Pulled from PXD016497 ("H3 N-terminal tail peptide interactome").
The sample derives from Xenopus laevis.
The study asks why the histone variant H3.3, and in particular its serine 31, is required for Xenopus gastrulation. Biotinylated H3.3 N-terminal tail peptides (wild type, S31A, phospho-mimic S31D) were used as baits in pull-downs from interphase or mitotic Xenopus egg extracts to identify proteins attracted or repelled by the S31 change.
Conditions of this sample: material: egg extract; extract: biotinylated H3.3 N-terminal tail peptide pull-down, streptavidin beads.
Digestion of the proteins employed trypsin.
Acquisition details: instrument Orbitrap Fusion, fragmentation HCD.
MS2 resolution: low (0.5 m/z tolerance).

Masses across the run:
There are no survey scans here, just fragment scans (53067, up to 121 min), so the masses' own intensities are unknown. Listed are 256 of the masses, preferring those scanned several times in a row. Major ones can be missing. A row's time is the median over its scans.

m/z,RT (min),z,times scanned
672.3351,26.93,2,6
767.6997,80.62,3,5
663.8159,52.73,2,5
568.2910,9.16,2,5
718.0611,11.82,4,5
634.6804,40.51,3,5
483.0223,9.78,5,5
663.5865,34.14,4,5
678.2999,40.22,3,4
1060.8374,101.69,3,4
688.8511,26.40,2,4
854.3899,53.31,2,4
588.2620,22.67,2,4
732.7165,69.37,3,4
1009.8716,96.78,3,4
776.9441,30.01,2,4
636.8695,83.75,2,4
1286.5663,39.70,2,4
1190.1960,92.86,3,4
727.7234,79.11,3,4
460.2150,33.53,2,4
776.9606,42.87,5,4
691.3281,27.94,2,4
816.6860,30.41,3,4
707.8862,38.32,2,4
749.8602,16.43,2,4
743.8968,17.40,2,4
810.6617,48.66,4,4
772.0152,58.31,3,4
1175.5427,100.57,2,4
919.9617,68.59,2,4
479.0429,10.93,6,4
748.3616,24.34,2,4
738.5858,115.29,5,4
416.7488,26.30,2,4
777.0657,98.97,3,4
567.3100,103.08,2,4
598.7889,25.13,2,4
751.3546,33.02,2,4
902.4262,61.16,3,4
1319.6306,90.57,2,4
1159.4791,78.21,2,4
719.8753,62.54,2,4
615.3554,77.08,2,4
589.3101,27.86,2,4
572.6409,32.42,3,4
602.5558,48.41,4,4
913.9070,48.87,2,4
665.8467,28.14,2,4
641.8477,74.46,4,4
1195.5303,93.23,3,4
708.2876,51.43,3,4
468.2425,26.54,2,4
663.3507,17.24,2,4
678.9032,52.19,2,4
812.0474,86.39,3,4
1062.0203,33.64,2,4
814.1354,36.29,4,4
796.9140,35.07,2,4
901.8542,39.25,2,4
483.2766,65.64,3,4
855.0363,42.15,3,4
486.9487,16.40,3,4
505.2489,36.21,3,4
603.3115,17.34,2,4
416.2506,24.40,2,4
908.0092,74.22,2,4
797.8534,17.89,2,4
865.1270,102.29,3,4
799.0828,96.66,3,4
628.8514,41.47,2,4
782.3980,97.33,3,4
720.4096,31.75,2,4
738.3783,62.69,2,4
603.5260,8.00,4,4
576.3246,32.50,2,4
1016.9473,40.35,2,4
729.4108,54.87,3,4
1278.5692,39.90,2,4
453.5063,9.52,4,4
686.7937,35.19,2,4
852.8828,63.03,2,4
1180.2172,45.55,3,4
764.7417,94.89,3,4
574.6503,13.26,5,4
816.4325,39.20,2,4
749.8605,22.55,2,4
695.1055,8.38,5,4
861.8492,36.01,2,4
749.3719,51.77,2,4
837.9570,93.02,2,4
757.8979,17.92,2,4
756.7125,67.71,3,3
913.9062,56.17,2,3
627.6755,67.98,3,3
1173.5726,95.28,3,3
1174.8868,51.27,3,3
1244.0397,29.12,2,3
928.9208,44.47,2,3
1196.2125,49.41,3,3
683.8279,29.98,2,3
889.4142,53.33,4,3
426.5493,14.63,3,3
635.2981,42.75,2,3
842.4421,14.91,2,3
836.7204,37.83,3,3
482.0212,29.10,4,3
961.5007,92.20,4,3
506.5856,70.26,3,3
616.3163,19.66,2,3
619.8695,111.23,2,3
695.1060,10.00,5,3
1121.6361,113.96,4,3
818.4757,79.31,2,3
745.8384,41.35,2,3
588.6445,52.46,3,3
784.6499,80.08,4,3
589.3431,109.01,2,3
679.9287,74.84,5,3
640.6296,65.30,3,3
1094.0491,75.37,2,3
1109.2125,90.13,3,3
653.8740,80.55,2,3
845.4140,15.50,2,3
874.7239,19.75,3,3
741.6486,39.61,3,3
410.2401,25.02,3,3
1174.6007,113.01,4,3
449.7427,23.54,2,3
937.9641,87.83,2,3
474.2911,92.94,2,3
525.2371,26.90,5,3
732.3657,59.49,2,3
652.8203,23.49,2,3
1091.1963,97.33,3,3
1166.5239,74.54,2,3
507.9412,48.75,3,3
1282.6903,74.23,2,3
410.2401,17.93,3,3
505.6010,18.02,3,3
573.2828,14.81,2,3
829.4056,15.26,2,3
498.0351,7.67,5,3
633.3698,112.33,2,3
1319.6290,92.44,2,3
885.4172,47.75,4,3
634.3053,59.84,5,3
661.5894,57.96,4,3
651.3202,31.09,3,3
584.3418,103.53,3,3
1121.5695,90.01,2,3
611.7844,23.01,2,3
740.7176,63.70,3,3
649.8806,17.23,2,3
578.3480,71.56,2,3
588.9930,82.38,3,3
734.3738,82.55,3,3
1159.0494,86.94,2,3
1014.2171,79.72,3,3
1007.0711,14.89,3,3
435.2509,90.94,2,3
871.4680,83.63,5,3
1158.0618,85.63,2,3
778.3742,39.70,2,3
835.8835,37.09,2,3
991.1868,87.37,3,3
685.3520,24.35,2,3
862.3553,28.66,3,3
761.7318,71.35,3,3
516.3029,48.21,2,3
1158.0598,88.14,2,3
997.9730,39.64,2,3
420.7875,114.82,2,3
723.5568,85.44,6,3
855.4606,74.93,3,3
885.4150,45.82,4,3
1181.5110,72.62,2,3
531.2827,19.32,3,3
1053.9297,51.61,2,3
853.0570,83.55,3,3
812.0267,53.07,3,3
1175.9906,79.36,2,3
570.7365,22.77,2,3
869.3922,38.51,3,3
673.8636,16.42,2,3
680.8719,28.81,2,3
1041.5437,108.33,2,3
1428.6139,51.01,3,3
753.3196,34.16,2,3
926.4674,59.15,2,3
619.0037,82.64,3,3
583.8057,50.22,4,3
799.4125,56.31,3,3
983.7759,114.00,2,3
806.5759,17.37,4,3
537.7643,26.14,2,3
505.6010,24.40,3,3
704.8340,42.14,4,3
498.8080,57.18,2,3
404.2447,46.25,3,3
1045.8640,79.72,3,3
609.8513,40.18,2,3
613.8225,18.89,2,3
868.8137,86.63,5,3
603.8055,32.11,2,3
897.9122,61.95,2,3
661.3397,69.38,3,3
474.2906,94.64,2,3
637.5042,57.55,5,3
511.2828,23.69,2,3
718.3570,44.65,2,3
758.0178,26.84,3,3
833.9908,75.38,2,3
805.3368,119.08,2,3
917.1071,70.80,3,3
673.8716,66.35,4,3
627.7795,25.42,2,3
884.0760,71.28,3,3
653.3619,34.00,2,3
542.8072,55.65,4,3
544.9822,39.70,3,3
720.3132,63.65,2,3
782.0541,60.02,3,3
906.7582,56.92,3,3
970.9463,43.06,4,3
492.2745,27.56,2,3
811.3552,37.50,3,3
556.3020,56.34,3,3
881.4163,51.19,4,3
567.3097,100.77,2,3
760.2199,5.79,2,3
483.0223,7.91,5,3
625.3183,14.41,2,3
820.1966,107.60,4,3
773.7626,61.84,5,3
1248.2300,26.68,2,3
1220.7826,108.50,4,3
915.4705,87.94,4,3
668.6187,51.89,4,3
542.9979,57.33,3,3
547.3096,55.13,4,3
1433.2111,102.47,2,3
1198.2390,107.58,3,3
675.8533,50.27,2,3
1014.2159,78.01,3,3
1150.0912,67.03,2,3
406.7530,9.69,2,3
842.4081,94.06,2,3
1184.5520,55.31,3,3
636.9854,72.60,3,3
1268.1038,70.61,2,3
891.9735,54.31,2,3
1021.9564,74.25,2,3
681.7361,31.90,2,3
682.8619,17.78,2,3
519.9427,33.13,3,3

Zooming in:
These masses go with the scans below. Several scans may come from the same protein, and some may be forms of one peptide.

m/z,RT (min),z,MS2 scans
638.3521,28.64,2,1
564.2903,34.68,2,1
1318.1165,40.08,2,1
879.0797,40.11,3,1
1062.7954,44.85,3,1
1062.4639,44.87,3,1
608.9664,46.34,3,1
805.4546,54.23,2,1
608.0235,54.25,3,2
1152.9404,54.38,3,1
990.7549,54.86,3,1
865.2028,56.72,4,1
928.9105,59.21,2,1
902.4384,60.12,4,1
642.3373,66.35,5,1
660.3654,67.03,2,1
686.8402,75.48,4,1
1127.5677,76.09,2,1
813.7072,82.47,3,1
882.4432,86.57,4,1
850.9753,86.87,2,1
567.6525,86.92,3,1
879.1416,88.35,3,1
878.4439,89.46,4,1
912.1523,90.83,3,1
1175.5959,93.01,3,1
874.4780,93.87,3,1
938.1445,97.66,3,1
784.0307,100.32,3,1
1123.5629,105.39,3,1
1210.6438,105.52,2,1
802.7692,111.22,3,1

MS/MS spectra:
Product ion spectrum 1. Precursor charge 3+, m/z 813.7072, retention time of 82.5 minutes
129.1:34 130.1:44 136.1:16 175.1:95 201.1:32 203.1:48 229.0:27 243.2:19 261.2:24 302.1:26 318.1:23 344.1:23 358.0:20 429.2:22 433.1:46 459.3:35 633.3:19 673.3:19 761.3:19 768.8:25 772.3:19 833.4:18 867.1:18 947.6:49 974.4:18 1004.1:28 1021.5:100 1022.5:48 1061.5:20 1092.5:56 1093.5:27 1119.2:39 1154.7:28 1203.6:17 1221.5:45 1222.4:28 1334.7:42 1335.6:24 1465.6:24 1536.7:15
Peptide matches:
1. MADDIDIEAMLEAPYQKDENK [0.99]
Protein: RNA-binding protein 39 (rbm39.L, A0A8J0TUF5)
Labelled peaks:
- 129.1: y1-18
- 130.1: y1-17
- 136.1: Y immonium
- 175.1: a2
- 203.1: b2
- 243.2: y2-18
- 261.2: y2
- 318.1: b3
- 433.1: b4
- 633.3: y5
- 761.3: y6
- 768.8: y13(2+)
- 833.4: y14(2+)
- 947.6: y16(2+)
- 974.4: b9
- 1004.1: y17(2+)
- 1021.5: y8
- 1022.5: y8 13C
- 1061.5: y18(2+)
- 1092.5: y9
- 1093.5: y9 13C
- 1119.2: y19(2+)
- 1154.7: y20(2+)
- 1203.6: y10-18
- 1221.5: y10
- 1222.4: y10 13C
- 1334.7: y11
- 1335.6: y11 13C
- 1465.6: y12
- 1536.7: y13

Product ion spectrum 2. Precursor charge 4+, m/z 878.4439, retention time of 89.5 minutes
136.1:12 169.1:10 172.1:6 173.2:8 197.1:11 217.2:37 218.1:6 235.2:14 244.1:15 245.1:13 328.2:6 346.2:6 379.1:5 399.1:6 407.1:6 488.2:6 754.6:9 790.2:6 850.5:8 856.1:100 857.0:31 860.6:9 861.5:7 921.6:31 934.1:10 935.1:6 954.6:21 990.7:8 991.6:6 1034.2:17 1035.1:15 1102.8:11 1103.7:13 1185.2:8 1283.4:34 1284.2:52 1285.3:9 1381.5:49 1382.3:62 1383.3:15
Peptide matches:
1. MITAAYVPVPTYHSLFPDSMTSTQPLFPSRR [0.90]
Protein: a variant or close relative of RNA-binding protein 39 (rbm39.L, A0A8J0TUF5)
Labelled peaks:
- 136.1: Y immonium
- 217.2: a2
- 328.2: b3-18
- 346.2: b3
- 399.1: b4-18
- 488.2: b5
- 754.6: y13(2+)
- 856.1: y22(3+)
- 860.6: y15(2+)
- 921.6: y24(3+)
- 934.1: y16(2+)
- 954.6: y25(3+)
- 990.7: y17(2+)
- 1034.2: y18(2+)
- 1102.8: y19(2+) or b20-18(2+)
- 1283.4: y22(2+)
- 1381.5: y24(2+)

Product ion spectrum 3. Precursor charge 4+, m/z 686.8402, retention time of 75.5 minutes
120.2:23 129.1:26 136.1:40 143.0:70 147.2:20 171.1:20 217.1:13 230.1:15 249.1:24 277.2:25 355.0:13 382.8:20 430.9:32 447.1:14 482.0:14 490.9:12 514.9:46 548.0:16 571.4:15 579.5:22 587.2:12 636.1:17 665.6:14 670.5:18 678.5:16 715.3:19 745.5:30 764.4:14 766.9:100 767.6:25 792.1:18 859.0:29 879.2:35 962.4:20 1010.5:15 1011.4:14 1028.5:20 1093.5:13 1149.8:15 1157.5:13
Peptide matches:
1. GIFEPFGRIESIQLM[Oxidation]MDSETGRSK [0.70]
2. GIFEPFGRIESIQLMM[Oxidation]DSETGRSK [0.20]
Protein: RNA-binding protein 39 (rbm39.L, A0A8J0TUF5)
Labelled peaks (best match):
- 120.2: F immonium
- 129.1: y1-18
- 143.0: a2
- 147.2: y1
- 171.1: b2
- 217.1: y2-17
- 382.8: y7(2+)
- 447.1: y4 or b4
- 579.5: y10(2+)
- 764.4: y7
- 766.9: y20(3+)
- 859.0: b15-18(2+) or y22(3+)
- 879.2: y8
- 1010.5: y9
- 1149.8: y20(2+) or b20(2+)
- 1157.5: y10

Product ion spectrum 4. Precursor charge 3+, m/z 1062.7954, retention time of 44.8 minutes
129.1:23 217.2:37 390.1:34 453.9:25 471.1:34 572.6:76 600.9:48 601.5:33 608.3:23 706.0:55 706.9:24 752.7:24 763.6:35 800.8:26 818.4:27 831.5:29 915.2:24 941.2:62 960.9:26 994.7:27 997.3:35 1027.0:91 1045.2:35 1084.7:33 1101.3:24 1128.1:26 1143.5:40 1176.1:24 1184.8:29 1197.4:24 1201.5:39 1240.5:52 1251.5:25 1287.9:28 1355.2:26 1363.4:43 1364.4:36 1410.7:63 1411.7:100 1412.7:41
Peptide matches:
1. TDSGVETQNSDGN[Deamidated]PEEDPLGPNTYYDRSK [0.55]
2. TDSGVETQNSDGNPEEDPLGPN[Deamidated]TYYDRSK [0.20]
Protein: Protein LSM14 homolog B-B (lsm14b-b, Q498K9) (or a close relative), if the peptide is right
Labelled peaks (best match):
- 129.1: y1-18
- 217.2: b2
- 390.1: y3
- 572.6: y9(2+)
- 600.9: y10(2+)
- 706.0: y12(2+)
- 752.7: y20(3+)
- 763.6: y13(2+)
- 818.4: b8
- 831.5: y6 or b16(2+)
- 941.2: y16(2+)
- 1027.0: y18(2+)
- 1084.7: y19(2+)
- 1128.1: y20(2+) or b22(2+)
- 1143.5: y9
- 1176.1: y21-18(2+)
- 1184.8: y21(2+)
- 1355.2: y24-18(2+)
- 1410.7: y12

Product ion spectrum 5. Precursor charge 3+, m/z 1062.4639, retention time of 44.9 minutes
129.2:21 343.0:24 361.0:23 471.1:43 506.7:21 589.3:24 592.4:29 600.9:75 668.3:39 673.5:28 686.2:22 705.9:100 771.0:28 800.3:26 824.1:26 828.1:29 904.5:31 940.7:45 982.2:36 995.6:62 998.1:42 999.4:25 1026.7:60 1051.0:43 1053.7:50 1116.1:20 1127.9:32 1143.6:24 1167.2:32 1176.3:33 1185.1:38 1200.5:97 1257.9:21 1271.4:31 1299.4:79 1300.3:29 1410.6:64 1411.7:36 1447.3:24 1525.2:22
Peptide matches:
1. TDSGVETQNSDGNPEEDPLGPNTYYDRSK [0.90]
Protein: Protein LSM14 homolog B-B (lsm14b-b, Q498K9) (or a close relative)
Labelled peaks:
- 129.2: y1-18
- 343.0: b4-18
- 361.0: b4
- 589.3: b6
- 600.9: y10(2+)
- 668.3: y5
- 705.9: y12(2+)
- 800.3: b8-18
- 828.1: y14(2+)
- 940.7: y16(2+)
- 998.1: y17(2+)
- 1026.7: y18(2+)
- 1127.9: y20(2+) or b22(2+)
- 1143.6: y9
- 1200.5: y10
- 1299.4: y23(2+)
- 1410.6: y12
- 1411.7: y12 13C

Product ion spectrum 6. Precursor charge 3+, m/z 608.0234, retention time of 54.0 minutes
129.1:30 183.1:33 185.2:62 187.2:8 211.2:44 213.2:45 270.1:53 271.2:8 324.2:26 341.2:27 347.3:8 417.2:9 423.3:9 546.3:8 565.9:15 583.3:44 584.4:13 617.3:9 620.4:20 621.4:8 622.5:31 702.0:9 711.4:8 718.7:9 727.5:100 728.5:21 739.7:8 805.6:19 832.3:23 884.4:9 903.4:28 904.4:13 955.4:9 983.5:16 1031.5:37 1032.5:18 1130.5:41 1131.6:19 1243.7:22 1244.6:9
Peptide matches:
1. VLGVPIIVQASQAEKNR [0.99]
Protein: RNA-binding protein 39 (rbm39.L, A0A8J0TUF5)
Labelled peaks:
- 185.2: a2
- 213.2: b2
- 270.1: b3
- 341.2: a4
- 417.2: y3
- 546.3: y4
- 565.9: y10(2+)
- 617.3: y5
- 622.5: y11(2+)
- 727.5: y13(2+)
- 805.6: y15(2+)
- 832.3: y7
- 903.4: y8
- 904.4: y8 13C
- 1031.5: y9
- 1032.5: y9 13C
- 1130.5: y10
- 1131.6: y10 13C
- 1243.7: y11
- 1244.6: y11 13C

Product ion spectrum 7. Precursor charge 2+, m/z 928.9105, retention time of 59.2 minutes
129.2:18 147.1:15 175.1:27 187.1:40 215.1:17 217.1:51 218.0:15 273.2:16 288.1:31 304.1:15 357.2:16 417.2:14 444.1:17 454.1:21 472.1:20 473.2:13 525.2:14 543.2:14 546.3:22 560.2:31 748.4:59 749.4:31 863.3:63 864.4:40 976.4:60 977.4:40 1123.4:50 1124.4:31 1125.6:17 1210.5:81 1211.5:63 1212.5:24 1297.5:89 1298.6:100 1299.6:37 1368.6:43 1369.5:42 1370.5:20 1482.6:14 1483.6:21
Peptide matches:
1. TDASNASSFLDSDELER [0.99]
Protein: RNA-binding protein 39 (rbm39.L, A0A8J0TUF5)
Labelled peaks:
- 175.1: y1
- 217.1: b2
- 288.1: b3
- 304.1: y2
- 357.2: b4-18
- 417.2: y3
- 472.1: b5-17
- 543.2: b6-17
- 546.3: y4
- 560.2: b6
- 748.4: y6
- 749.4: y6 13C
- 863.3: y7
- 864.4: y7 13C
- 976.4: y8
- 977.4: y8 13C
- 1123.4: y9
- 1124.4: y9 13C
- 1210.5: y10
- 1211.5: y10 13C
- 1297.5: y11
- 1368.6: y12
- 1369.5: y12 13C
- 1482.6: y13

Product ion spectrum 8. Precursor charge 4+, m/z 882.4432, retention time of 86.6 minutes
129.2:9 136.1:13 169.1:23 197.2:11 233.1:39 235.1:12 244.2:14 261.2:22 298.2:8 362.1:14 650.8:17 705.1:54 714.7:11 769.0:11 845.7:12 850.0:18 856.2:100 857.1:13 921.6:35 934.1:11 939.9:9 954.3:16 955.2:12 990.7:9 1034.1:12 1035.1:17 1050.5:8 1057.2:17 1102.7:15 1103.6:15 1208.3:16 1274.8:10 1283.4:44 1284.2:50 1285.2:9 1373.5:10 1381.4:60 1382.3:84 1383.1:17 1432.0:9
Relative to scan 2, this peptide measures about 16.00 Da heavier. The peaks in common include that scan's y16(2+), y17(2+), y18(2+), y22(2+), y22(3+), y24(2+), y24(3+) and y25(3+). Shifted by that mass: scan 2's b3 to 362.1.
Peptide matches:
1. M[Oxidation]ITAAYVPVPTYHSLFPDSMTSTQPLFPSRR [0.90]
Protein: a variant or close relative of RNA-binding protein 39 (rbm39.L, A0A8J0TUF5)
Labelled peaks:
- 136.1: Y immonium
- 233.1: a2
- 261.2: b2
- 362.1: b3
- 856.2: y22(3+)
- 921.6: y24(3+)
- 934.1: y16(2+)
- 954.3: y25(3+)
- 990.7: y17(2+)
- 1034.1: y18(2+)
- 1102.7: y19(2+)
- 1283.4: y22(2+)
- 1381.4: y24(2+)

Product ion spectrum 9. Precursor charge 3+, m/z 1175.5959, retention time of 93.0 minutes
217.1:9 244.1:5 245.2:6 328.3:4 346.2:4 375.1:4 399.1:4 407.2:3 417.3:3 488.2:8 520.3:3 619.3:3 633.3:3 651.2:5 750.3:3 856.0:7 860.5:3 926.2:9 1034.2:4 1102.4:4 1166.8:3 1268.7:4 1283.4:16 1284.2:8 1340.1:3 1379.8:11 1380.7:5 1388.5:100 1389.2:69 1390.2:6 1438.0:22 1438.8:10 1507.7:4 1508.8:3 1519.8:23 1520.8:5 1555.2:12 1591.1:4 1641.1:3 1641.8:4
Peptide matches:
1. MITAAYVPLPTYHSLFPDSMTSTQPLFPSRR [0.90]
Protein: RNA-binding protein 39 (rbm39.L, A0A8J0TUF5)
Labelled peaks:
- 217.1: a2
- 245.2: b2
- 328.3: b3-18
- 346.2: b3
- 399.1: b4-18
- 417.3: b4
- 488.2: b5
- 633.3: b6-18
- 651.2: b6
- 750.3: b7
- 856.0: y22(3+)
- 860.5: y15(2+)
- 926.2: y24(3+)
- 1034.2: y18(2+)
- 1102.4: y19(2+)
- 1283.4: y22(2+)
- 1340.1: y23(2+)
- 1388.5: y24(2+)
- 1438.0: y25(2+)
- 1507.7: y13
- 1508.8: y13 13C
- 1519.8: y26(2+)
- 1555.2: y27(2+)
- 1641.1: y29(2+)

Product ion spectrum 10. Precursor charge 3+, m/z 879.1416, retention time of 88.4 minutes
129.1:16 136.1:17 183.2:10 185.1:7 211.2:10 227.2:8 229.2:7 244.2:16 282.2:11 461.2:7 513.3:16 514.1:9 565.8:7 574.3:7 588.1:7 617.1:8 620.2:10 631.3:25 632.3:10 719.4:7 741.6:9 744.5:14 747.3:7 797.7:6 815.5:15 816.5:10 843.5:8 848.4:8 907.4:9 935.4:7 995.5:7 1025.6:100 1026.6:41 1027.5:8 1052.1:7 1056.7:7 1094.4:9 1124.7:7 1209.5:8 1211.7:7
Peptide matches:
1. SKGIAYVEFVDQSSVPLAIGLTGQR [0.99]
Protein: a variant or close relative of RNA-binding protein 39 (rbm39.L, A0A8J0TUF5)
Labelled peaks:
- 136.1: Y immonium
- 229.2: b5(2+)
- 461.2: y4
- 513.3: y10(2+)
- 574.3: y5
- 620.2: b6
- 631.3: y6
- 632.3: y6 13C
- 719.4: b7
- 744.5: y7
- 747.3: b14-18(2+)
- 815.5: y8
- 848.4: b8
- 995.5: b9
- 1025.6: y10
- 1026.6: y10 13C
- 1094.4: b10
- 1124.7: y11
- 1209.5: b11
- 1211.7: y12

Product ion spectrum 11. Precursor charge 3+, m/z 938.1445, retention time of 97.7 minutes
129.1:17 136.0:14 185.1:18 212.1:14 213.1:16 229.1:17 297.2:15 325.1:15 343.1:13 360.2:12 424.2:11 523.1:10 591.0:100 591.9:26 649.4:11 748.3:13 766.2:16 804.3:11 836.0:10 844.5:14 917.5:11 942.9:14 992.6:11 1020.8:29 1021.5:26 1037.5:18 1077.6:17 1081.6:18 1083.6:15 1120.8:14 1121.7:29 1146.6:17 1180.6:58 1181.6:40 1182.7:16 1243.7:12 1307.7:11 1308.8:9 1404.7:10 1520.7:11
Peptide matches:
1. VLNNMSIGTSLYDEEGATIVKDLMAK [0.90]
Protein: Phosphoglycerate kinase (pgk1.L, Q6DD48)
Labelled peaks:
- 129.1: y1-18
- 136.0: Y immonium
- 185.1: a2
- 213.1: b2
- 424.2: b4-17
- 804.3: y7
- 917.5: y8
- 992.6: y18(2+)
- 1020.8: y19(2+)
- 1077.6: y20(2+)
- 1146.6: y11
- 1243.7: y23(2+)
- 1404.7: y13

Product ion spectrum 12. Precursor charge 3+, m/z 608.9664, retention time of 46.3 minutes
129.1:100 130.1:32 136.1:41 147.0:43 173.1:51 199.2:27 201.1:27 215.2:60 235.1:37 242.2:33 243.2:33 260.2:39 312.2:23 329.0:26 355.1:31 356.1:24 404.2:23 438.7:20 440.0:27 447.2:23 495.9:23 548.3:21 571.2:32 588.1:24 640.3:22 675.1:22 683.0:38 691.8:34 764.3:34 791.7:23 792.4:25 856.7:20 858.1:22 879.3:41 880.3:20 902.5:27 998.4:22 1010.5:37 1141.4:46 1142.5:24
Peptide matches:
1. IESIQLMMDSETGRSK [0.99]
Protein: RNA-binding protein 39 (rbm39.L, A0A8J0TUF5)
Labelled peaks:
- 129.1: y1-18
- 147.0: y1
- 215.2: a2
- 440.0: y8(2+)
- 447.2: y4
- 548.3: y5
- 571.2: b5 or y10(2+)
- 691.8: y12(2+)
- 764.3: y7
- 791.7: y14(2+)
- 856.7: y15(2+)
- 879.3: y8
- 880.3: y8 13C
- 1010.5: y9
- 1141.4: y10
- 1142.5: y10 13C

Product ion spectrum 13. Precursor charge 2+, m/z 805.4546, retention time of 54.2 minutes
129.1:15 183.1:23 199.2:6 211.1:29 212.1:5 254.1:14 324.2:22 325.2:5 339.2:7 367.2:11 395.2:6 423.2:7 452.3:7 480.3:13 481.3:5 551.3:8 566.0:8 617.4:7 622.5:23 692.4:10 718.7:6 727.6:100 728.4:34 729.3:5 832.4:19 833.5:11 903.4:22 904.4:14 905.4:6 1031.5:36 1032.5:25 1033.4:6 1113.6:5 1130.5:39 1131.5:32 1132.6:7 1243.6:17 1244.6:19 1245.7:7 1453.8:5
Against scan 6, this peptide measures about 212.15 Da lighter. The peaks in common include that scan's y7, y8, y9, y10, y10(2+), y11, y11(2+) and y13(2+).
Peptide matches:
1. GVPIIVQASQAEKNR [0.99]
Protein: RNA-binding protein 39 (rbm39.L, A0A8J0TUF5)
Labelled peaks:
- 129.1: a2
- 254.1: b3
- 339.2: a4
- 367.2: b4
- 480.3: b5
- 481.3: b5 13C
- 551.3: a6
- 566.0: y10(2+)
- 617.4: y5
- 622.5: y11(2+)
- 727.6: y13(2+)
- 832.4: y7
- 833.5: y7 13C
- 903.4: y8
- 904.4: y8 13C
- 1031.5: y9
- 1032.5: y9 13C
- 1113.6: y10-17
- 1130.5: y10
- 1131.5: y10 13C
- 1243.6: y11
- 1453.8: y13

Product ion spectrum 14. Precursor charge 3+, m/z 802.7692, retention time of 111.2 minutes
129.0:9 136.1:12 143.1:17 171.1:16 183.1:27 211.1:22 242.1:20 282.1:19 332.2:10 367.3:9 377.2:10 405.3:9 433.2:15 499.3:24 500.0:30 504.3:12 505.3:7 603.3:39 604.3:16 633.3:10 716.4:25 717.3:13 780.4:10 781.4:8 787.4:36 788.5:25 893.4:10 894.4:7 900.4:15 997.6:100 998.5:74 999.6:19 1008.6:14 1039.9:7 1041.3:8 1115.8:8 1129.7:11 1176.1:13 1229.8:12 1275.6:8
Peptide matches:
1. GIAYVEFLDQSSVPLAIGLTGQK [0.99]
Protein: RNA-binding protein 39 (rbm39.L, A0A8J0TUF5)
Labelled peaks:
- 129.0: y1-18
- 136.1: Y immonium
- 143.1: a2
- 171.1: b2
- 242.1: b3
- 332.2: y3
- 377.2: a4
- 405.3: b4
- 433.2: y4
- 499.3: y10(2+)
- 504.3: b5
- 603.3: y6
- 604.3: y6 13C
- 633.3: b6
- 716.4: y7
- 717.3: y7 13C
- 780.4: b7
- 787.4: y8
- 893.4: b8
- 894.4: b8 13C
- 900.4: y9
- 997.6: y10
- 998.5: y10 13C
- 1008.6: b9

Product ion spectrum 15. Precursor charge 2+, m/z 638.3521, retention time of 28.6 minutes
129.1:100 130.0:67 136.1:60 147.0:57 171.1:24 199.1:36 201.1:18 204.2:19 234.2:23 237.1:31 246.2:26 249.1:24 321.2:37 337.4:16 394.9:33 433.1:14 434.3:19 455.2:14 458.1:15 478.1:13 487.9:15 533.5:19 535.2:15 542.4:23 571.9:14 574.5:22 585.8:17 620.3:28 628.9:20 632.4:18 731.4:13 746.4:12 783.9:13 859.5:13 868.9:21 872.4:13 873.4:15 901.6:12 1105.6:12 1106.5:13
Peptide matches:
1. AVMDKVVEVTGK [0.99]
Protein: Phosphoglycerate kinase (pgk1.L, Q6DD48)
Labelled peaks:
- 129.1: y1-18
- 147.0: y1
- 171.1: b2
- 204.2: y2
- 487.9: y9(2+)
- 533.5: y5
- 632.4: y6
- 731.4: y7
- 859.5: y8
- 872.4: b8
- 1105.6: y10

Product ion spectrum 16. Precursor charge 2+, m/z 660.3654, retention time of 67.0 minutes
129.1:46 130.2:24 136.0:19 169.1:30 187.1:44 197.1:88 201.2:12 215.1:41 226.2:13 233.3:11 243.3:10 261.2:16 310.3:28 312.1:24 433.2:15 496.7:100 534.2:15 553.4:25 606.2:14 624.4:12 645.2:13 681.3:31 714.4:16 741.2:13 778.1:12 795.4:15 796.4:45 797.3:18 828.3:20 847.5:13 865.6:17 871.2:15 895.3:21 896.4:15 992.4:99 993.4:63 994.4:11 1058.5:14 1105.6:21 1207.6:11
Peptide matches:
1. ITLPVDFTTANK [0.99]
Protein: a variant or close relative of Phosphoglycerate kinase (pgk1.L, Q6DD48)
Labelled peaks:
- 129.1: y1-18
- 187.1: a2
- 197.1: b2-18
- 215.1: b2
- 261.2: y2
- 310.3: b3-18
- 433.2: y4
- 496.7: y9(2+)
- 534.2: y5
- 553.4: y10(2+)
- 681.3: y6
- 796.4: y7
- 797.3: y7 13C
- 895.3: y8
- 896.4: y8 13C
- 992.4: y9
- 993.4: y9 13C
- 1105.6: y10

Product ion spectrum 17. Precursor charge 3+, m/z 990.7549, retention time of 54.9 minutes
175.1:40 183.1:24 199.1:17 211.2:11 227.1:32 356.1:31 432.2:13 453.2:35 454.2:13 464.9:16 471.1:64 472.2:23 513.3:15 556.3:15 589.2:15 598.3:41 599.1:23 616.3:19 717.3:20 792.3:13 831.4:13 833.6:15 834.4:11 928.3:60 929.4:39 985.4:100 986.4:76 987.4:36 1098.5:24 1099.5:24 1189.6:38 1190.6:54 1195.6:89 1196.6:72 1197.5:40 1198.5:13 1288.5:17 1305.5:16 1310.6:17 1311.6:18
Against scan 5, the neutral mass is about 215.13 Da lighter. The peaks in common include that scan's b6. Shifted by that mass, divided by the ion's charge: that scan's y5 to 453.2 (y3 here), y9 to 928.3 (y7 here), y10 to 985.4 (y8 here), y12 to 1195.6 (y10 here), y16(2+) to 833.6 (y14(2+) here).
Peptide matches:
1. TDSGVETQNSDGNPEEDPLGPNTYYDR [0.90]
Protein: Protein LSM14 homolog B-B (lsm14b-b, Q498K9) (or a close relative)
Labelled peaks:
- 175.1: y1
- 199.1: b2-18
- 227.1: y3(2+)
- 432.2: a5
- 453.2: y3
- 454.2: y3 13C
- 464.9: y7(2+)
- 589.2: b6
- 616.3: y4
- 717.3: y5
- 831.4: y6
- 833.6: y14(2+)
- 928.3: y7
- 929.4: y7 13C
- 985.4: y8
- 986.4: y8 13C
- 1098.5: y9
- 1195.6: y10
- 1196.6: y10 13C
- 1288.5: b13-17
- 1305.5: b13 or y23(2+)
- 1310.6: y11
- 1311.6: y11 13C

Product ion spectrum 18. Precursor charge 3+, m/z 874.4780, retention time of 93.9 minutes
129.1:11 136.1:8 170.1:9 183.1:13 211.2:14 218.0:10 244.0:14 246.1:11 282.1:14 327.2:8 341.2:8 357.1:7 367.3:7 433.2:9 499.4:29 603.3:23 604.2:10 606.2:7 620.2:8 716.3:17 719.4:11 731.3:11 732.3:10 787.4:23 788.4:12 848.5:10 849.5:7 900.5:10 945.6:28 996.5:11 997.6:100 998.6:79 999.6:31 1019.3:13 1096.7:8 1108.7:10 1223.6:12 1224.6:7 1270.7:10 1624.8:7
Against scan 14, the neutral mass is about 215.13 Da heavier. The peaks in common include that scan's y4, y6, y7, y8, y9, y10 and y10(2+). Moved by the same mass: scan 14's b4 to 620.2 (b6 here), b5 to 719.4 (b7 here), b6 to 848.5 (b8 here), b8 to 1108.7 (b10 here), b9 to 1223.6 (b11 here).
Peptide matches:
1. SKGIAYVEFLDQSSVPLAIGLTGQK [0.99]
Protein: RNA-binding protein 39 (rbm39.L, A0A8J0TUF5)
Labelled peaks:
- 129.1: y1-18
- 136.1: Y immonium
- 433.2: y4
- 499.4: y10(2+)
- 603.3: y6
- 604.2: y6 13C
- 620.2: b6
- 716.3: y7
- 719.4: b7
- 787.4: y8
- 788.4: y8 13C
- 848.5: b8
- 900.5: y9
- 997.6: y10
- 998.6: y10 13C
- 1096.7: y11
- 1108.7: b10
- 1223.6: b11
- 1224.6: b11 13C
- 1270.7: y13
- 1624.8: b15

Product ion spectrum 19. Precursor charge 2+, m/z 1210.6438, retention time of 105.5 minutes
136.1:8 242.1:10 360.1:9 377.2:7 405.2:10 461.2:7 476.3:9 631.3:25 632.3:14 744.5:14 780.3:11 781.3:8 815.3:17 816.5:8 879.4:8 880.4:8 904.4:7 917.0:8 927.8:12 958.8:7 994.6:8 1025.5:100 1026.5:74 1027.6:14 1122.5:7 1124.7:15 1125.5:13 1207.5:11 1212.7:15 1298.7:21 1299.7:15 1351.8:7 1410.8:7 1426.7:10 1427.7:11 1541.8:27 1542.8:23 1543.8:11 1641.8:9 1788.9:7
Relative to scan 10, the neutral mass is about 215.13 Da lighter. Shared peaks include that scan's y4, y6, y7, y8, y10 and y11. Moved by the same mass: scan 10's b6 to 405.2 (b4 here), b9 to 780.3 (b7 here), b10 to 879.4 (b8 here), b11 to 994.6 (b9 here).
Peptide matches:
1. GIAYVEFVDQSSVPLAIGLTGQR [0.99]
Protein: a variant or close relative of RNA-binding protein 39 (rbm39.L, A0A8J0TUF5)
Labelled peaks:
- 136.1: Y immonium
- 242.1: b3
- 360.1: y3
- 377.2: a4
- 405.2: b4
- 461.2: y4
- 476.3: a5
- 631.3: y6
- 744.5: y7
- 780.3: b7
- 815.3: y8
- 816.5: y8 13C
- 879.4: b8
- 958.8: y18(2+)
- 994.6: b9
- 1025.5: y10
- 1026.5: y10 13C
- 1122.5: b10
- 1124.7: y11
- 1125.5: y11 13C
- 1298.7: y13
- 1299.7: y13 13C
- 1426.7: y14
- 1541.8: y15
- 1542.8: y15 13C

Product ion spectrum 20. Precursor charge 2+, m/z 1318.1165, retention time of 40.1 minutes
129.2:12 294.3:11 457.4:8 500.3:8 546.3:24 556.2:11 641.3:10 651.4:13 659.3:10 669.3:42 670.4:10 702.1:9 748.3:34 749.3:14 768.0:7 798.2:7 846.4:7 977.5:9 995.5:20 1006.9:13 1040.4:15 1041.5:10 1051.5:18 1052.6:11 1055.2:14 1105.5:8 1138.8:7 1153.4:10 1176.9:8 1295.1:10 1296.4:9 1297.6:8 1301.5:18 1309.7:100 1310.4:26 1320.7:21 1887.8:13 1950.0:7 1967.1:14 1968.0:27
Compared with scan 7, the neutral mass is about 778.41 Da heavier. The peaks in common include that scan's y4 and y6. Moved by the same mass: scan 7's b2 to 995.5 (b9 here).
Peptide matches:
1. VGHVTERTDASNASSFLDSDELER [0.90]
Protein: RNA-binding protein 39 (rbm39.L, A0A8J0TUF5)
Labelled peaks:
- 129.2: a2
- 294.3: b3
- 546.3: y4
- 748.3: y6
- 749.3: y6 13C
- 846.4: y7-17
- 977.5: b9-18
- 995.5: b9
- 1006.9: y18(2+)
- 1105.5: y9-18
- 1153.4: b11
- 1320.7: b13-18
- 1887.8: b18

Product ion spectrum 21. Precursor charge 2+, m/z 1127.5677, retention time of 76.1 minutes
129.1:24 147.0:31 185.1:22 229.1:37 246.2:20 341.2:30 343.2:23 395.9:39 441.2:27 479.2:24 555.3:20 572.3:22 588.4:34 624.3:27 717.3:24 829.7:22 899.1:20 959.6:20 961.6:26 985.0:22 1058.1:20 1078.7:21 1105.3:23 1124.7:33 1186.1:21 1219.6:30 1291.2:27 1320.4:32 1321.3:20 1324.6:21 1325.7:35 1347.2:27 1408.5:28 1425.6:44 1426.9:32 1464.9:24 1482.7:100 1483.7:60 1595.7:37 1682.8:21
Peptide matches:
1. VLNNMSIGTSLYDEEGATIVK [0.99]
Protein: Phosphoglycerate kinase (pgk1.L, Q6DD48)
Labelled peaks:
- 129.1: y1-18
- 147.0: y1
- 185.1: a2
- 229.1: y2-17
- 246.2: y2
- 341.2: y3-18
- 441.2: b4
- 555.3: b5-17
- 572.3: b5
- 588.4: y6
- 717.3: y7
- 961.6: y9
- 1124.7: y10
- 1219.6: y11-18
- 1324.6: y12
- 1408.5: b13
- 1425.6: y13
- 1482.7: y14
- 1483.7: y14 13C
- 1595.7: y15
- 1682.8: y16

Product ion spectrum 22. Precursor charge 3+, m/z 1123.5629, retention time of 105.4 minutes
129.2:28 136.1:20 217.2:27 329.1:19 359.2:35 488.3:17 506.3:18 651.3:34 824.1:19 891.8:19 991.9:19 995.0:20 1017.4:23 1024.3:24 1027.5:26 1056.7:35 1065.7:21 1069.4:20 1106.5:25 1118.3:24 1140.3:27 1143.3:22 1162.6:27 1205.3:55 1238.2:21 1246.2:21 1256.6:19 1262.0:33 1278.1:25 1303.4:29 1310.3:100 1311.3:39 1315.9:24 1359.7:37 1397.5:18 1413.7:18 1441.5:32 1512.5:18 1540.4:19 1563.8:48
Compared with scan 9, this peptide measures about 156.10 Da lighter. Recurring here: that scan's b5 and b6. Shifted by that mass, divided by the ion's charge: scan 9's y19(2+) to 1024.3 (y18(2+) here), y22(2+) to 1205.3 (y21(2+) here), y23(2+) to 1262.0 (y22(2+) here), y24(2+) to 1310.3 (y23(2+) here), y25(2+) to 1359.7 (y24(2+) here).
Peptide matches:
1. MITAAYVPLPTYHSLFPDSMTSTQPLFPSR [0.90]
Protein: RNA-binding protein 39 (rbm39.L, A0A8J0TUF5)
Labelled peaks:
- 136.1: Y immonium
- 217.2: a2
- 359.2: y3
- 488.3: b5
- 506.3: y4
- 651.3: b6
- 1024.3: y18(2+)
- 1106.5: y19(2+)
- 1205.3: y21(2+)
- 1262.0: y22(2+)
- 1310.3: y23(2+)
- 1359.7: y24(2+)
- 1441.5: y25(2+)
- 1512.5: y27(2+)
- 1563.8: y14

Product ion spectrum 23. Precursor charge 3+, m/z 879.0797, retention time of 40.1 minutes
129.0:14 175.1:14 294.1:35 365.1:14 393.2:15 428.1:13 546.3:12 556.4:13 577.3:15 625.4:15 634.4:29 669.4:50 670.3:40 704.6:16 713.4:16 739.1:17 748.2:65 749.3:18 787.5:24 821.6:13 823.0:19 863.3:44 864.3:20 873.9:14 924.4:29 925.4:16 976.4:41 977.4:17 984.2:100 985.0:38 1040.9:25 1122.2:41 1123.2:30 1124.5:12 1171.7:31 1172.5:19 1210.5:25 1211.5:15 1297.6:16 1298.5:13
The same neutral mass as scan 20, at another charge and at about the same time. Shared peaks include that scan's b3, y4 and y6.
Peptide matches:
1. VGHVTERTDASNASSFLDSDELER [0.99]
Protein: RNA-binding protein 39 (rbm39.L, A0A8J0TUF5)
Labelled peaks:
- 129.0: a2
- 175.1: y1
- 294.1: b3
- 365.1: a4
- 393.2: b4
- 546.3: y4
- 577.3: b11(2+)
- 625.4: b12-18(2+)
- 634.4: b12(2+)
- 669.4: b13(2+)
- 713.4: b14(2+)
- 748.2: y6
- 749.3: y6 13C
- 863.3: y7
- 864.3: y7 13C
- 976.4: y8
- 1122.2: y20(2+)
- 1171.7: y21(2+)
- 1210.5: y10
- 1211.5: y10 13C
- 1297.6: y11
- 1298.5: y11 13C

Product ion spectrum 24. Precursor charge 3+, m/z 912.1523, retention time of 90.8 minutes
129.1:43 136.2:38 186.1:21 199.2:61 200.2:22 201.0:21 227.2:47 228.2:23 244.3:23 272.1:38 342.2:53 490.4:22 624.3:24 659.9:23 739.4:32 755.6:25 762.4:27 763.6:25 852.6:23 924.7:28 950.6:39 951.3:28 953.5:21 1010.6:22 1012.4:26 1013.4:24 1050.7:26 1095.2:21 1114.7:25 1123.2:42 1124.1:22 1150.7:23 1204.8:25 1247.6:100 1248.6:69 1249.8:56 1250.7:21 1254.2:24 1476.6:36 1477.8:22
Peptide matches: no peptide assigned

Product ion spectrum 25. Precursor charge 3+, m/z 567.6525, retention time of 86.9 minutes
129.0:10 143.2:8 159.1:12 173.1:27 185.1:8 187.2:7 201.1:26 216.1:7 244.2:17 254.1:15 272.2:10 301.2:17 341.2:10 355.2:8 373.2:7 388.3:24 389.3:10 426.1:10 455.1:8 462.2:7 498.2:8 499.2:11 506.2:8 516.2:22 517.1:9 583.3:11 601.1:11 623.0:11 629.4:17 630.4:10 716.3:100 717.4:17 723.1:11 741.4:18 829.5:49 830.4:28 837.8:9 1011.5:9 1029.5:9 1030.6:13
Peptide matches:
1. GTLTAVESILSLQSGPK [0.99]
Protein: Saccharopine dehydrogenase-like oxidoreductase (MGC84136, Q6GLY0)
Labelled peaks:
- 129.0: y1-18
- 159.1: b2
- 187.2: b4(2+)
- 244.2: y2
- 254.1: b3-18
- 272.2: b3
- 301.2: y3
- 355.2: b4-18
- 373.2: b4
- 388.3: y4
- 498.2: y5-18
- 499.2: y5-17
- 516.2: y5
- 517.1: y5 13C
- 629.4: y6
- 716.3: y7
- 717.4: y7 13C
- 741.4: b8-18
- 829.5: y8
- 830.4: y8 13C
- 1029.5: y10

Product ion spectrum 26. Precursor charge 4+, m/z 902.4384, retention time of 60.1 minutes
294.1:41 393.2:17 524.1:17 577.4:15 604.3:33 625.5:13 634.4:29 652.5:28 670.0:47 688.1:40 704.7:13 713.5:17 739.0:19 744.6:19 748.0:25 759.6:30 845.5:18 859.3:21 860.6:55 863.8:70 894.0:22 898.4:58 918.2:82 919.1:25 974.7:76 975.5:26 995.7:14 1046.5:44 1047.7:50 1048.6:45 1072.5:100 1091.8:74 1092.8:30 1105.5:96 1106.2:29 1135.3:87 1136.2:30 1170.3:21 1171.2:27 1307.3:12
Against scan 23, the neutral mass is about 971.51 Da heavier. Recurring here: that scan's b3, b4, b11(2+), b12(2+) and b14(2+).
Peptide matches:
1. VGHVTERTDASNASSFLDSDELERTGIDLGTTGR [0.90]
Protein: RNA-binding protein 39 (rbm39.L, A0A8J0TUF5)
Labelled peaks:
- 294.1: b3
- 393.2: b4
- 577.4: b11(2+)
- 604.3: y6
- 634.4: b12(2+)
- 670.0: b13(2+)
- 713.5: b14(2+)
- 759.6: y14(2+)
- 860.6: y16(2+)
- 918.2: y17(2+)
- 974.7: y18(2+)
- 995.7: y28(3+) or b9
- 1072.5: y30(3+)
- 1091.8: y20(2+)
- 1105.5: y31(3+)
- 1135.3: y21(2+)
- 1170.3: y22(2+) or y33(3+)

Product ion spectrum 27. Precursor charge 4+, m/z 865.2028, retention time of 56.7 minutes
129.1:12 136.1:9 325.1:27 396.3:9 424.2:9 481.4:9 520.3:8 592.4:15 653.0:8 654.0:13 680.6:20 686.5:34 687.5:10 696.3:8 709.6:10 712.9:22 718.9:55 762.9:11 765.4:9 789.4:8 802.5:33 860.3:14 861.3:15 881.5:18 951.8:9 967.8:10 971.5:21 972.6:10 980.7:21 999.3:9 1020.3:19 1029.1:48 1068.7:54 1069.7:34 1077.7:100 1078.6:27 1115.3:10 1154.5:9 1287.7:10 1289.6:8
Peptide matches:
1. QSGPQSQPAPLNVPPPAAPVLGTVN[Deamidated]DENRRPPR [0.65]
2. QSGPQSQPAPLNVPPPAAPVLGTVNDEN[Deamidated]RRPPR [0.15]
Protein: Protein LSM14 homolog B-B (lsm14b-b, Q498K9), if the peptide is right
Labelled peaks (best match):
- 520.3: y8(2+)
- 653.0: b13(2+)
- 686.5: y19(3+)
- 696.3: b7-17
- 718.9: y20(3+)
- 762.9: y13(2+)
- 789.4: b16-18(2+)
- 881.5: b9
- 967.8: b20(2+)
- 971.5: y18-18(2+)
- 980.7: y18(2+)
- 1020.3: y19-18(2+)
- 1029.1: y19(2+)
- 1068.7: y20-18(2+)
- 1077.7: y20(2+)
- 1154.5: y9
- 1287.7: b13-17
- 1289.6: y24(2+)

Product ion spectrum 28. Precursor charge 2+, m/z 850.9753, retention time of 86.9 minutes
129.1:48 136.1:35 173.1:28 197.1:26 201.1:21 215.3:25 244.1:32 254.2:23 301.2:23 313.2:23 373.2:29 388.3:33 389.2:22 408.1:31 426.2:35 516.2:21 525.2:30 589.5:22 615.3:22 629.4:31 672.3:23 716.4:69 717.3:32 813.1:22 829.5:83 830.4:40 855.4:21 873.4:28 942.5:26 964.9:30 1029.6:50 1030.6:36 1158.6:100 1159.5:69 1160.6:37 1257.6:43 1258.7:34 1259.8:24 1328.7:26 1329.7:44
The same neutral mass as scan 25, at another charge and at about the same time. Recurring here: that scan's b4, y3, y4, y5, y6, y7, y8 and y10.
Peptide matches:
1. GTLTAVESILSLQSGPK [0.99]
Protein: Saccharopine dehydrogenase-like oxidoreductase (MGC84136, Q6GLY0)
Labelled peaks:
- 129.1: y1-18
- 244.1: y2 or a3
- 254.2: b3-18
- 301.2: y3
- 373.2: b4
- 388.3: y4
- 426.2: b5-18
- 516.2: y5
- 525.2: b6-18
- 629.4: y6
- 672.3: b7
- 716.4: y7
- 717.3: y7 13C
- 829.5: y8
- 830.4: y8 13C
- 855.4: b9-17
- 942.5: y9
- 1029.6: y10
- 1030.6: y10 13C
- 1158.6: y11
- 1159.5: y11 13C
- 1257.6: y12
- 1258.7: y12 13C
- 1328.7: y13

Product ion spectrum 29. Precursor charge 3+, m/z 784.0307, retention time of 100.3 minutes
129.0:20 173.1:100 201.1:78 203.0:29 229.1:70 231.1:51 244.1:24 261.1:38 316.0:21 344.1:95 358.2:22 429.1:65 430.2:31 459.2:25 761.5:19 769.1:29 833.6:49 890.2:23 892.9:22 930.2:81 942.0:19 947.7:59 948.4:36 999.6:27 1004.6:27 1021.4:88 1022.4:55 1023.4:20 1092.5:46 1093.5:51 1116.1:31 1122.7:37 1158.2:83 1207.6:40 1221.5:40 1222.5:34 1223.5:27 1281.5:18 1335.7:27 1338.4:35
Compared with scan 1, this peptide measures about 89.03 Da lighter. The peaks in common include that scan's y2, y6, y8, y9, y10, y13(2+), y14(2+) and y16(2+). Shifted by that mass: scan 1's b3 to 229.1 (b2 here), b4 to 344.1 (b3 here).
Peptide matches:
1. [Acetyl]-ADDIDIEAMLEAPYQKDENK [0.99]
Protein: RNA-binding protein 39 (rbm39.L, A0A8J0TUF5)
Labelled peaks:
- 129.0: y1-18
- 201.1: a2
- 229.1: b2
- 244.1: y2-17
- 261.1: y2
- 316.0: a3
- 344.1: b3
- 761.5: y6
- 769.1: y13(2+)
- 833.6: y14(2+)
- 890.2: y15(2+)
- 947.7: y16(2+)
- 1021.4: y8
- 1022.4: y8 13C
- 1092.5: y9
- 1093.5: b19-18(2+)
- 1221.5: y10
- 1222.5: y10 13C

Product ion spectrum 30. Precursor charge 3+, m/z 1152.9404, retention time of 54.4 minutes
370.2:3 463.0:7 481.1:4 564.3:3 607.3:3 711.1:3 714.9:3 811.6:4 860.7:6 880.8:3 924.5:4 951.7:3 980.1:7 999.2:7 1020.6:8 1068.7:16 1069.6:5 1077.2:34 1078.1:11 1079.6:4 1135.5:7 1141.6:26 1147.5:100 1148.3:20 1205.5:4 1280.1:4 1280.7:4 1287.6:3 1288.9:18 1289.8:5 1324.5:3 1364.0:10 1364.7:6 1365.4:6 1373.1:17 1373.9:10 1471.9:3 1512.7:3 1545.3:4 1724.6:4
Peptide matches:
1. QSGPQSQPAPLNVPPPAAPVLGTVNDENRRPPR [0.90]
Protein: Protein LSM14 homolog B-B (lsm14b-b, Q498K9)
Labelled peaks:
- 370.2: b4
- 463.0: y7(2+)
- 481.1: b5-17
- 924.5: y7
- 980.1: y18(2+)
- 1077.2: y20(2+)
- 1135.5: y9-18
- 1205.5: b12
- 1287.6: b13-17
- 1288.9: y24(2+)
- 1324.5: y25(2+)
- 1364.0: y26-18(2+)
- 1373.1: y26(2+)

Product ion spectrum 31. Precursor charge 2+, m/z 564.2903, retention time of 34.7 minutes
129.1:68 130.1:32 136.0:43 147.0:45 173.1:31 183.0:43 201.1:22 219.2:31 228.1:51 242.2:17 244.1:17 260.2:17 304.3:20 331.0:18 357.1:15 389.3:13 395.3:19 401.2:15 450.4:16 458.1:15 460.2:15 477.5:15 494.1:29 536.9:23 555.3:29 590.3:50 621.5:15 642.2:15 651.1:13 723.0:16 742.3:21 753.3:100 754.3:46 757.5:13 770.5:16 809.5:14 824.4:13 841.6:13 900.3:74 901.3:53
Peptide matches:
1. GAVFYSNELK [0.99]
Protein: Saccharopine dehydrogenase-like oxidoreductase (MGC84136, Q6GLY0)
Labelled peaks:
- 129.1: b2
- 136.0: Y immonium
- 147.0: y1
- 228.1: b3
- 242.2: y2-18
- 260.2: y2
- 357.1: b4-18
- 389.3: y3
- 555.3: precursor-18(2+)
- 590.3: y5
- 753.3: y6
- 754.3: y6 13C
- 900.3: y7
- 901.3: y7 13C

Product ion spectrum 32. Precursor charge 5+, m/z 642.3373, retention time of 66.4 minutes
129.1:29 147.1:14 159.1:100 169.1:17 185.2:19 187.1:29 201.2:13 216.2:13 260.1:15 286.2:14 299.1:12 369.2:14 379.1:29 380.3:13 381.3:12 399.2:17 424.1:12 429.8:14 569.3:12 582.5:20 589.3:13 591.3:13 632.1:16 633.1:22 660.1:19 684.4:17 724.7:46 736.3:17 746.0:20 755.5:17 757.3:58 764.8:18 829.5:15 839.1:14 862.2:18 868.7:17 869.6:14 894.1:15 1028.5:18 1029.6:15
Peptide matches:
1. SVVLMSHLGRPDGVPMPDKYSLAPAAEELK [0.90]
Protein: Phosphoglycerate kinase (pgk1.L, Q6DD48)
Labelled peaks:
- 129.1: y1-18
- 147.1: y1
- 159.1: a2
- 169.1: b2-18
- 187.1: b2
- 260.1: y2
- 286.2: b3
- 379.1: y7(2+)
- 399.2: b4
- 724.7: b14(2+)
- 736.3: b7-18
- 757.3: y7
- 764.8: b15-17(2+) or b15-18(2+)
- 839.1: b16(2+)
- 1028.5: y10

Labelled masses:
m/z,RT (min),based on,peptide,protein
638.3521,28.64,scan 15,AVMDKVVEVTGK,pgk1.L
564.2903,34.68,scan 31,GAVFYSNELK,Saccharopine dehydrogenase-like oxidoreductase (Q6GLY0)
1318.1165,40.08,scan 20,VGHVTERTDASNASSFLDSDELER,rbm39.L
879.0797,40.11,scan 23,VGHVTERTDASNASSFLDSDELER,rbm39.L
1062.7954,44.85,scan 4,TDSGVETQNSDGN[Deamidated]PEEDPLGPNTYYDRSK (uncertain),"lsm14b-b (or a close relative), if the peptide is right"
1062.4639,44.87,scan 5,TDSGVETQNSDGNPEEDPLGPNTYYDRSK,lsm14b-b (or a close relative)
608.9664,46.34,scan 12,IESIQLMMDSETGRSK,rbm39.L
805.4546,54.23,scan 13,GVPIIVQASQAEKNR,rbm39.L
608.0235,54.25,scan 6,VLGVPIIVQASQAEKNR,rbm39.L
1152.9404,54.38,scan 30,QSGPQSQPAPLNVPPPAAPVLGTVNDENRRPPR,lsm14b-b
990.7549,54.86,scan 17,TDSGVETQNSDGNPEEDPLGPNTYYDR,lsm14b-b (or a close relative)
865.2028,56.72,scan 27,QSGPQSQPAPLNVPPPAAPVLGTVN[Deamidated]DENRRPPR (uncertain),"lsm14b-b, if the peptide is right"
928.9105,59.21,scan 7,TDASNASSFLDSDELER,rbm39.L
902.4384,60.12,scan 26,VGHVTERTDASNASSFLDSDELERTGIDLGTTGR,rbm39.L
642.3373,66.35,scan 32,SVVLMSHLGRPDGVPMPDKYSLAPAAEELK,pgk1.L
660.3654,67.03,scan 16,ITLPVDFTTANK,a variant or close relative of pgk1.L
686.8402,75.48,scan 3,GIFEPFGRIESIQLM[Oxidation]MDSETGRSK (site uncertain),rbm39.L
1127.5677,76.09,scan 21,VLNNMSIGTSLYDEEGATIVK,pgk1.L
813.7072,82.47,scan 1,MADDIDIEAMLEAPYQKDENK,rbm39.L
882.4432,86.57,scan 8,M[Oxidation]ITAAYVPVPTYHSLFPDSMTSTQPLFPSRR,a variant or close relative of rbm39.L
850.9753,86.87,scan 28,GTLTAVESILSLQSGPK,Saccharopine dehydrogenase-like oxidoreductase (Q6GLY0)
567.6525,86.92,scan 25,GTLTAVESILSLQSGPK,Saccharopine dehydrogenase-like oxidoreductase (Q6GLY0)
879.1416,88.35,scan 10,SKGIAYVEFVDQSSVPLAIGLTGQR,a variant or close relative of rbm39.L
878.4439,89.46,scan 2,MITAAYVPVPTYHSLFPDSMTSTQPLFPSRR,a variant or close relative of rbm39.L
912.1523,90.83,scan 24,unassigned,-
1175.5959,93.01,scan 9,MITAAYVPLPTYHSLFPDSMTSTQPLFPSRR,rbm39.L
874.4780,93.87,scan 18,SKGIAYVEFLDQSSVPLAIGLTGQK,rbm39.L
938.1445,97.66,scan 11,VLNNMSIGTSLYDEEGATIVKDLMAK,pgk1.L
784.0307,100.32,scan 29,[Acetyl]-ADDIDIEAMLEAPYQKDENK,rbm39.L
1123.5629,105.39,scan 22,MITAAYVPLPTYHSLFPDSMTSTQPLFPSR,rbm39.L
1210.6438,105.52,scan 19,GIAYVEFVDQSSVPLAIGLTGQR,a variant or close relative of rbm39.L
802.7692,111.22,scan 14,GIAYVEFLDQSSVPLAIGLTGQK,rbm39.L

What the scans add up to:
- Scans 1, 2, 3, 6, 7, 8, 9, 10, 12, 13, 14, 18, 19, 20, 22, 23, 26 and 29: 16 peptides of RNA-binding protein 39 (rbm39.L, A0A8J0TUF5) or of its close relatives.
- Scans 5, 17 and 30: 3 peptides of Protein LSM14 homolog B-B (lsm14b-b, Q498K9). These scans cover residues 184-216 and 285-313 of its 380 residues. 2 of the peptides could also come from a close relative. Scans 4 and 27 may belong here too.
- Scans 11, 15, 16, 21 and 32: 5 peptides of Phosphoglycerate kinase (pgk1.L, Q6DD48) or of its close relatives.
- Scans 25, 28 and 31: 2 peptides of Saccharopine dehydrogenase-like oxidoreductase (MGC84136, Q6GLY0). These scans cover residues 172-188 and 233-242 of its 429 residues.